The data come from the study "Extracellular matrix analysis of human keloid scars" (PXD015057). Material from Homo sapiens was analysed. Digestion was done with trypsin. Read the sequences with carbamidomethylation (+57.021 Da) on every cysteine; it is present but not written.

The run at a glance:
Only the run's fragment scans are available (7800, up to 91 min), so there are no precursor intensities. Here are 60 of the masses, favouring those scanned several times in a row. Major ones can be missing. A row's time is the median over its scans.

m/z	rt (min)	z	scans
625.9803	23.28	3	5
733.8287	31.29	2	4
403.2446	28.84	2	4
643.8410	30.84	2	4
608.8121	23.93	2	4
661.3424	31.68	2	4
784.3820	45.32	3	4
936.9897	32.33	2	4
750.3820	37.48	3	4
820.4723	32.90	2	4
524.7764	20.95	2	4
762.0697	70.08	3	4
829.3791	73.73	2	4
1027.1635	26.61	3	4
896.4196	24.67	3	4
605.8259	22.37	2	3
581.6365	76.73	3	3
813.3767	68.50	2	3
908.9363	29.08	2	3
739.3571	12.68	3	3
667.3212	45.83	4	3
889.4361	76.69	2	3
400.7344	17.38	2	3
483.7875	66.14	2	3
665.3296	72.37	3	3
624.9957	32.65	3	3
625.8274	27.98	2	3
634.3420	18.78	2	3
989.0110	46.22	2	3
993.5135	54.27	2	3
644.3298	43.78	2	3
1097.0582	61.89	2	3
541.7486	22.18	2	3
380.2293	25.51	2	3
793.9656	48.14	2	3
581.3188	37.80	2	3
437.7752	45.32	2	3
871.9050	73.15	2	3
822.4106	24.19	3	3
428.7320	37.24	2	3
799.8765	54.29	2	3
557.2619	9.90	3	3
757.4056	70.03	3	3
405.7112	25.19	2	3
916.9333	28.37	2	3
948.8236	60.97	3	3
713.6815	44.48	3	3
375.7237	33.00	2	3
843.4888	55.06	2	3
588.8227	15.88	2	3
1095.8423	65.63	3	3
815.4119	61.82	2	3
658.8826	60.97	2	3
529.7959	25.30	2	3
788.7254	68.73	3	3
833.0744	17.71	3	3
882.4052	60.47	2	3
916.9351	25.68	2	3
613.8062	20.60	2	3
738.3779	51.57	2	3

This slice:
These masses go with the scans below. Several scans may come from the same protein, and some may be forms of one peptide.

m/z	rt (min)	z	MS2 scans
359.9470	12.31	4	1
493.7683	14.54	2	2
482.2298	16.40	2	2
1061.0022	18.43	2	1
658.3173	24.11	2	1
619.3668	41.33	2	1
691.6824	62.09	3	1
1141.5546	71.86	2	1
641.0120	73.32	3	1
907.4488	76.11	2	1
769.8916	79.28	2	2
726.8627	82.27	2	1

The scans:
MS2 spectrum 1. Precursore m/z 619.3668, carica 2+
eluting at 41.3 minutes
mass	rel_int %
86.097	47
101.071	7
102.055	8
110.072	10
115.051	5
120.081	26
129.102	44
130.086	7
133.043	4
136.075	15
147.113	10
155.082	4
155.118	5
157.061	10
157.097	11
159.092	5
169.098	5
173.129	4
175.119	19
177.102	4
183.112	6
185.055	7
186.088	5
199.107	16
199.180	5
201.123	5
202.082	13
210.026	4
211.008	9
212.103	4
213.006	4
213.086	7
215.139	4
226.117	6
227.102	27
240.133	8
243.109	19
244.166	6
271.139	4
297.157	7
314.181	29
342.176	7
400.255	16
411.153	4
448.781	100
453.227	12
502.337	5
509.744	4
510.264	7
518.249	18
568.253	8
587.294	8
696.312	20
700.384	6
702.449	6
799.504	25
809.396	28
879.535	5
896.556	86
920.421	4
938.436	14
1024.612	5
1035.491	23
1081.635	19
Rank 1: GVGGAPPTVTLLR (secure)
Fragment matches: L/I immonium at 86.10, int GG at 115.05, a2 at 129.10, b2 at 157.10, int AP at 169.10, int TV-CO at 173.13, y1 at 175.12, int TV-H2O at 183.11, int GGA at 186.09, int PT at 199.11, int TV at 201.12, int TL at 215.14, int GAP at 226.12, b4 at 271.14, a5 at 314.18, b5 at 342.18, y7++ at 400.26, y8++ at 448.78, y4 at 502.34, y6 at 702.45, y7 at 799.50, y8-NH3 at 879.54, y8 at 896.56, y10 at 1024.61, y11 at 1081.64

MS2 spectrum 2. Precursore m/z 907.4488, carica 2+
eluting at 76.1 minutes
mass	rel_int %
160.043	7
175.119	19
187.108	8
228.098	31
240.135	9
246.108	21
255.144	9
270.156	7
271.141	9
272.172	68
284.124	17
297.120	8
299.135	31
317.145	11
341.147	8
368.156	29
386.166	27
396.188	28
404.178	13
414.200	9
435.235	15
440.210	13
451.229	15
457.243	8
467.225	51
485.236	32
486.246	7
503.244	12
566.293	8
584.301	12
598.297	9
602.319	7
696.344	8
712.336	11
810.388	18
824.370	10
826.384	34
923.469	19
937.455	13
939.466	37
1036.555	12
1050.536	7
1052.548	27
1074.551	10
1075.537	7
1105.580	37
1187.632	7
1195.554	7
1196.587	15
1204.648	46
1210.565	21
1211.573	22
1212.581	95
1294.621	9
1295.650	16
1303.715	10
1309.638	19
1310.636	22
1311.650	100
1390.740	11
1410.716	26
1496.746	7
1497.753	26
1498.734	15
Rank 1: SGTASVVCLLNNFYP(+15.99)R (outside chance)
Fragment matches: y1 at 175.12, int SV at 187.11, b3-H2O at 228.10, b3 at 246.11, y2-H2O at 270.16, y2-NH3 at 271.14, b4-H2O at 299.14, b4 at 317.15, b5-H2O at 386.17, b5 at 404.18, y3 at 451.23, b6-H2O at 485.24, b6 at 503.24, b7-H2O at 584.30, y4 at 598.30, b7 at 602.32, y5 at 712.34, y6 at 826.38, y7 at 939.47, y8 at 1052.55, y9-NH3 at 1195.55, y9 at 1212.58, y10-NH3 at 1294.62, y10 at 1311.65, y11 at 1410.72, y12 at 1497.75

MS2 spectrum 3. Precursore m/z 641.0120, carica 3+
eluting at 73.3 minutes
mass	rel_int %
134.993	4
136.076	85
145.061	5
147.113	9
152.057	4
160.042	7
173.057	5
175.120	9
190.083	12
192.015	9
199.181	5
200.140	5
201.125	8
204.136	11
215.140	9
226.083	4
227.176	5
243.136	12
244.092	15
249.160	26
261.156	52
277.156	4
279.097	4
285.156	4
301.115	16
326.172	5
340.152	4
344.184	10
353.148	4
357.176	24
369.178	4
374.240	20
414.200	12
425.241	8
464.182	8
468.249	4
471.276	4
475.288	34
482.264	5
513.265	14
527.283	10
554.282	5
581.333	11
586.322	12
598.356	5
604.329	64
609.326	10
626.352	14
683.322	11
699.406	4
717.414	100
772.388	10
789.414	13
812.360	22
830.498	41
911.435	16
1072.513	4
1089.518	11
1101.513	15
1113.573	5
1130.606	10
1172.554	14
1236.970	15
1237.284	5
Rank 1: no confident match

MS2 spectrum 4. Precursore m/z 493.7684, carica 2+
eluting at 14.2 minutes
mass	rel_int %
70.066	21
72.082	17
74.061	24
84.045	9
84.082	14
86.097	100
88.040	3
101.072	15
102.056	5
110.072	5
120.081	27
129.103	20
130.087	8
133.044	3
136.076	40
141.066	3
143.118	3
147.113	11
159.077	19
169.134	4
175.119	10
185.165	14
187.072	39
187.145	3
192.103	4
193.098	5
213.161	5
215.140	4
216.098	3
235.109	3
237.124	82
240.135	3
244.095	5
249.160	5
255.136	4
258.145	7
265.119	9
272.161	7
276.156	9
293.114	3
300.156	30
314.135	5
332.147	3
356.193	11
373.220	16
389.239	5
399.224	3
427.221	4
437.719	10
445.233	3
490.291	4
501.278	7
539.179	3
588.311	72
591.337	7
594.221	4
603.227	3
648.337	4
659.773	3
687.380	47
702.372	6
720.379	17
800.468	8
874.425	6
Rank 1: DALVSQPTR (secure)
Fragment matches: P immonium at 70.07, V immonium at 72.08, T immonium at 74.06, Q-NH3 immonium at 84.05, L/I immonium at 86.10, a1 at 88.04, Q immonium at 101.07, a2 at 159.08, y1 at 175.12, int LV-CO at 185.17, b2 at 187.07, int LV at 213.16, int SQ at 216.10, a3 at 272.16, b3 at 300.16, y3-NH3 at 356.19, y3 at 373.22, b4 at 399.22, y4 at 501.28, y5 at 588.31, y6 at 687.38, y7 at 800.47
Likely also present: TYETTLEK/2 at m/z 492.75, with y1 at 147.11, b2 at 265.12, y2 at 276.16, y3 at 389.24, y4 at 490.29, y5 at 591.34, y6 at 720.38

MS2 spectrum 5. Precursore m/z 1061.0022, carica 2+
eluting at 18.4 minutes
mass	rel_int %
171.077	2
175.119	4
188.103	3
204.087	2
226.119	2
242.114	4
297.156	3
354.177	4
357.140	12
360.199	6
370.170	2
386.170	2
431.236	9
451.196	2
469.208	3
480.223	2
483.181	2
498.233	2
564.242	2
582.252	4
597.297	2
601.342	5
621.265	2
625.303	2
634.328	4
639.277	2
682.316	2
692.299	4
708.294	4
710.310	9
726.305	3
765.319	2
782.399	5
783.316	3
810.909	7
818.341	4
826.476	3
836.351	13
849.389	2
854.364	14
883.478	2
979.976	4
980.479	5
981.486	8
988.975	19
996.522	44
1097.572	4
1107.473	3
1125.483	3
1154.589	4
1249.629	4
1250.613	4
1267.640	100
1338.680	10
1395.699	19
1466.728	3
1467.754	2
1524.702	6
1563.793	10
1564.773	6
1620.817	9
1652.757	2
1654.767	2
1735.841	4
Rank 1: GGEAEGGRPGDSTLEERTFR (outside chance)
Fragment matches: y1 at 175.12, b6-H2O at 483.18, y13++ at 782.40, y14++ at 810.91, y13 at 1563.79, y14 at 1620.82

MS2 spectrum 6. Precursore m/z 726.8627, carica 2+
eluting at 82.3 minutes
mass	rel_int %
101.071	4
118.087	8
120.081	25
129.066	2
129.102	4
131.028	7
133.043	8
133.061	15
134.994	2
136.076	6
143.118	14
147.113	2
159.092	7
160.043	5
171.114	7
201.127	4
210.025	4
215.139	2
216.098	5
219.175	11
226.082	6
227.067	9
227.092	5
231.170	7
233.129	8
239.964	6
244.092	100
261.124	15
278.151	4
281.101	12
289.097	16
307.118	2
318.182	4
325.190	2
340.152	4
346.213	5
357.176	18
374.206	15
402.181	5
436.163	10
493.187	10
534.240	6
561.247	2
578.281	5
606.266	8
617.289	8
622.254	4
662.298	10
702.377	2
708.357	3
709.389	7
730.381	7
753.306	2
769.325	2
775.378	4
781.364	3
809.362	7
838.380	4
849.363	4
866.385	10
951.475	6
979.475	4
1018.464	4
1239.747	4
Rank 1: DQLPYICQFGIV (secure)
Fragment matches: Q immonium at 101.07, y1 at 118.09, F immonium at 120.08, C(cam) immonium at 133.04, Y immonium at 136.08, a2 at 216.10, b2-H2O at 226.08, b2-NH3 at 227.07, y2 at 231.17, b2 at 244.09, int FGI at 318.18, b3-NH3 at 340.15, b3 at 357.18, int LPY at 374.21, int ICQ at 402.18, int CQF at 436.16, int CQFG at 493.19, int PYIC at 534.24, b5 at 617.29, int PYICQ at 662.30, a6 at 702.38, b6 at 730.38, int PYICQF at 809.36, b8 at 1018.46

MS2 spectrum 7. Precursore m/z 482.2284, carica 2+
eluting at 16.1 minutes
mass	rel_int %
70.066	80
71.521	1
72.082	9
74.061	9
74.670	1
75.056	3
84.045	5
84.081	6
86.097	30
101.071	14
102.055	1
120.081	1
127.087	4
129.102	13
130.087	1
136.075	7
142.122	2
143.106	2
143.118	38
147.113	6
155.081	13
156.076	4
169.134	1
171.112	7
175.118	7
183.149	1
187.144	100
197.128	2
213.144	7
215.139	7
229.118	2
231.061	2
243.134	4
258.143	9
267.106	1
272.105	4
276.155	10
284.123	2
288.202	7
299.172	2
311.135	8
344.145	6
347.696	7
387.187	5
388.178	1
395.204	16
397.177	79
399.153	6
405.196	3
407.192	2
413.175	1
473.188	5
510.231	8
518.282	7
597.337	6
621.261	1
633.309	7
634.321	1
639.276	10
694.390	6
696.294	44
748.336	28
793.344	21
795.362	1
Rank 1: GIPGEDGYR (secure)
Fragment matches: P immonium at 70.07, E-H2O immonium at 84.05, L/I immonium at 86.10, E immonium at 102.06, int PG-CO at 127.09, Y immonium at 136.08, a2 at 143.12, int PG at 155.08, b2 at 171.11, y1 at 175.12, int PGE at 284.12, y5-H2O++ at 311.14, y3 at 395.20, y7++ at 397.18, int PGED at 399.15, y4 at 510.23, y5-H2O at 621.26, y5 at 639.28, y6 at 696.29, y7 at 793.34
Likely also present: TIDDLEEK/2 at m/z 481.74, with y1 at 147.11, b2 at 215.14, y2 at 276.16, y3 at 405.20, y4 at 518.28, y5 at 633.31, y6 at 748.34

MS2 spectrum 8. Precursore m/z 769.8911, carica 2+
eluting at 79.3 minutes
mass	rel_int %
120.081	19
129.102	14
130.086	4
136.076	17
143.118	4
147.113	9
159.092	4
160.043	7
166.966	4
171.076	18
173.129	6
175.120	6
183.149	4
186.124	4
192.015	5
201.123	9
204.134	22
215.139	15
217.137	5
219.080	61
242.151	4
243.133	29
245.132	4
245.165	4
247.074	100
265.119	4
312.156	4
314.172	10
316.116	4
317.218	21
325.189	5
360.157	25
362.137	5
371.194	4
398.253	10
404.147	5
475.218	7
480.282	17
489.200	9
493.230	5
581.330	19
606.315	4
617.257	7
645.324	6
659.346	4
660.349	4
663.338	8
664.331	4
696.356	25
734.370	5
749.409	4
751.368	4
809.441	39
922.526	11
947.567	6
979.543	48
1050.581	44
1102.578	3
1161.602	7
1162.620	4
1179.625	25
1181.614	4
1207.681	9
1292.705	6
Rank 1: DMLEAGILDTYLGK (secure)
Fragment matches: y1-H2O at 129.10, y1-NH3 at 130.09, Y immonium at 136.08, y1 at 147.11, y2-H2O at 186.12, y2 at 204.13, int LE-CO at 215.14, int ML-CO at 217.14, a2 at 219.08, int AGI at 242.15, int LE at 243.13, int ML at 245.13, b2 at 247.07, int TY at 265.12, int LEA at 314.17, y3 at 317.22, b3 at 360.16, int LEAG at 371.19, y4 at 480.28, b4 at 489.20, int LDTY at 493.23, y5 at 581.33, b6 at 617.26, y6 at 696.36, y7 at 809.44, y8 at 922.53, y9 at 979.54, y10 at 1050.58, y11-H2O at 1161.60, y11 at 1179.63, y12 at 1292.71

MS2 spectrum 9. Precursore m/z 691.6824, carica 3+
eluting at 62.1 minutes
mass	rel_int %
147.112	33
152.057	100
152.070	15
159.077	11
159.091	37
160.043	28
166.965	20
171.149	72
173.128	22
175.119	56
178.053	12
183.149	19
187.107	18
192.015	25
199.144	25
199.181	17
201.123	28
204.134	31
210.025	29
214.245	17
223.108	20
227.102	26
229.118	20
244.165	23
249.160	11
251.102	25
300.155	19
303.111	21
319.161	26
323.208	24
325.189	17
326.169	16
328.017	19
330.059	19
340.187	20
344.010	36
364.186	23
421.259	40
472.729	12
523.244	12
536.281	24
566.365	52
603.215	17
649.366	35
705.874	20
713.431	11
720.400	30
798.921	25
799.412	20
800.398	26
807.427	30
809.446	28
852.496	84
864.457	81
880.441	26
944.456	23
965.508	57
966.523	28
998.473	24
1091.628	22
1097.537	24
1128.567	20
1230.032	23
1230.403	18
Rank 1: M(+15.99)KP(+15.99)LDGSALYTGSALDFVR (uncertain)
Fragment matches: y1 at 175.12, int ALD at 300.16, y5++ at 325.19, y3 at 421.26, y4 at 536.28, y5 at 649.37, y6 at 720.40, y7 at 807.43, y8 at 864.46, y9 at 965.51, y10 at 1128.57

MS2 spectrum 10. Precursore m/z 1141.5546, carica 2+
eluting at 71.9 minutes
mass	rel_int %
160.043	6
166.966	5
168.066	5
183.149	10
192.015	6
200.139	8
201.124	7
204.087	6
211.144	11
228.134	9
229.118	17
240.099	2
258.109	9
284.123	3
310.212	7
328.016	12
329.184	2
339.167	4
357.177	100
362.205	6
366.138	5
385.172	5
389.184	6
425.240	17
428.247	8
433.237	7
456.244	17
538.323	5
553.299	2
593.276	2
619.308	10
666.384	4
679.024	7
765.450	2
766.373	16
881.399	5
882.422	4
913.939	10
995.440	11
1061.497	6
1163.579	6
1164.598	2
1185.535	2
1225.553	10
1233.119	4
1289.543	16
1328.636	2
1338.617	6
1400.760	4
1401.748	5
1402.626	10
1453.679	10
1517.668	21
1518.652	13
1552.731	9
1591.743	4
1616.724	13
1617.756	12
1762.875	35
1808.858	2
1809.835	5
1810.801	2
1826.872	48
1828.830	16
Rank 1: VEQVPIVDIM(+15.99)FNDFGEASQK (secure)
Fragment matches: int PI-CO at 183.15, int QV-CO at 200.14, a2 at 201.12, int PI at 211.14, int QV at 228.13, b2 at 229.12, int EQ-H2O at 240.10, int EQ at 258.11, int VPI at 310.21, a3 at 329.18, b3-H2O at 339.17, b3 at 357.18, y3 at 362.21, int PIVD at 425.24, a4 at 428.25, y4 at 433.24, b4 at 456.24, int PIVDI at 538.32, b5 at 553.30, y6 at 619.31, b6 at 666.38, b7 at 765.45, y7 at 766.37, y8 at 881.40, y16++ at 913.94, y9 at 995.44, y11-CH4SO at 1225.55, y11 at 1289.54, y12 at 1402.63, y13 at 1517.67, y14-CH4SO at 1552.73, y14 at 1616.72, y16-H2O at 1808.86, y16-NH3 at 1809.84, y16 at 1826.87

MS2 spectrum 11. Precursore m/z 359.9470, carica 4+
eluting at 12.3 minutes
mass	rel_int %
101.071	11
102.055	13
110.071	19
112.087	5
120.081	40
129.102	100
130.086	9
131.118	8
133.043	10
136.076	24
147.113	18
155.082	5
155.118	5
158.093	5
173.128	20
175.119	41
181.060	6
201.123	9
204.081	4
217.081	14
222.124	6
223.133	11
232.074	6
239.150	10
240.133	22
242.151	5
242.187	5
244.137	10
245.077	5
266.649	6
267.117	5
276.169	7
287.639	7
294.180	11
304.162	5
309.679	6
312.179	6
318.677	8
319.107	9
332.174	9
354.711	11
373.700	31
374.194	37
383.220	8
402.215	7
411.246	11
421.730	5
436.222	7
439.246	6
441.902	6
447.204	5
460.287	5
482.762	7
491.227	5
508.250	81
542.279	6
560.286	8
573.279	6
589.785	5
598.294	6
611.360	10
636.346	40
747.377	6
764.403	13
Rank 1: LKCASLQKFGER (secure)
Fragment matches: Q immonium at 101.07, E immonium at 102.06, R-NH3 immonium at 112.09, F immonium at 120.08, C(cam) immonium at 133.04, y1-NH3 at 158.09, int SL-CO at 173.13, y1 at 175.12, int SL at 201.12, int CA-CO at 204.08, int CA at 232.07, int LQ at 242.15, b2 at 242.19, int KF at 276.17, y2 at 304.16, y5++ at 318.68, int CAS at 319.11, y6-H2O++ at 373.70, y6-NH3++ at 374.19, b3 at 402.22, y7++ at 439.25, y11+++ at 441.90, int KCAS at 447.20, y8++ at 482.76, y4-NH3 at 491.23, y4 at 508.25, b5-H2O at 542.28, b5 at 560.29, y10-NH3++ at 589.79, y10++ at 598.29, y5 at 636.35, y6-NH3 at 747.38, y6 at 764.40

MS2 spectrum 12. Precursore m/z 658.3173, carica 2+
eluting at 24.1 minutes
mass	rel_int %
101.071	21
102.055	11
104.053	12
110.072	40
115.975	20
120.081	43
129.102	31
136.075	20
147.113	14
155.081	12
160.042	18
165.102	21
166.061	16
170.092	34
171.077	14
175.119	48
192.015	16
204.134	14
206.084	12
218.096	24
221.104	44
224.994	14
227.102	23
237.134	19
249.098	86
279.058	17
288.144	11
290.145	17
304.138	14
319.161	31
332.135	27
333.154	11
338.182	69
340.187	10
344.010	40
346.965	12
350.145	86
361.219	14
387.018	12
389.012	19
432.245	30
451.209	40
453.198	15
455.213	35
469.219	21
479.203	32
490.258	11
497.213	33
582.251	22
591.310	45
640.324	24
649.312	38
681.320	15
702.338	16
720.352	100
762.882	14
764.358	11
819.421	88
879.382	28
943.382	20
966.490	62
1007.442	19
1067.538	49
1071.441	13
Rank 1: (-17.03)-QHTFVETESVR (secure)
Fragment matches: Q immonium at 101.07, E immonium at 102.06, H immonium at 110.07, F immonium at 120.08, y1 at 175.12, a2 at 221.10, b2 at 249.10, b3-H2O at 332.14, b3 at 350.15, y3 at 361.22, a4 at 469.22, b4-H2O at 479.20, y4 at 490.26, b4 at 497.21, y5 at 591.31, p-H2O++ at 649.31, y6-H2O at 702.34, y6 at 720.35, y7 at 819.42, y8 at 966.49, y9 at 1067.54
Likely also present: NMQDM(+15.99)VEDYR/2 at m/z 658.76, with y2 at 338.18, y4 at 582.25, y5 at 681.32, y7 at 943.38, y8 at 1071.44

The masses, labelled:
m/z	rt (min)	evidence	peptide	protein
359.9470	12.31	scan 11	LKCASLQKFGER	ALB
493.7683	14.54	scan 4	DALVSQPTR	COL14A1
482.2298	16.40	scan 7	GIPGEDGYR	COL6A3
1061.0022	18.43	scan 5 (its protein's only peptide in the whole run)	GGEAEGGRPGDSTLEERTFR (only a guess)	DDN, if the peptide is right (rests on one peptide)
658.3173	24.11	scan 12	(-17.03)-QHTFVETESVR	ARCN1
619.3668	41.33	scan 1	GVGGAPPTVTLLR	LRP1
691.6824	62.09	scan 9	M(+15.99)KP(+15.99)LDGSALYTGSALDFVR (uncertain)	COL6A3, if the peptide is right
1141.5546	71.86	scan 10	VEQVPIVDIM(+15.99)FNDFGEASQK	COL5A1
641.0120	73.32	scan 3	unassigned	-
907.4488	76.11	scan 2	SGTASVVCLLNNFYP(+15.99)R (only a guess)	Immunoglobulin kappa light chain (P0DOX7) (or a close relative), if the peptide is right
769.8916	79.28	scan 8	DMLEAGILDTYLGK	CCT8
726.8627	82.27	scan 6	DQLPYICQFGIV	CLEC3B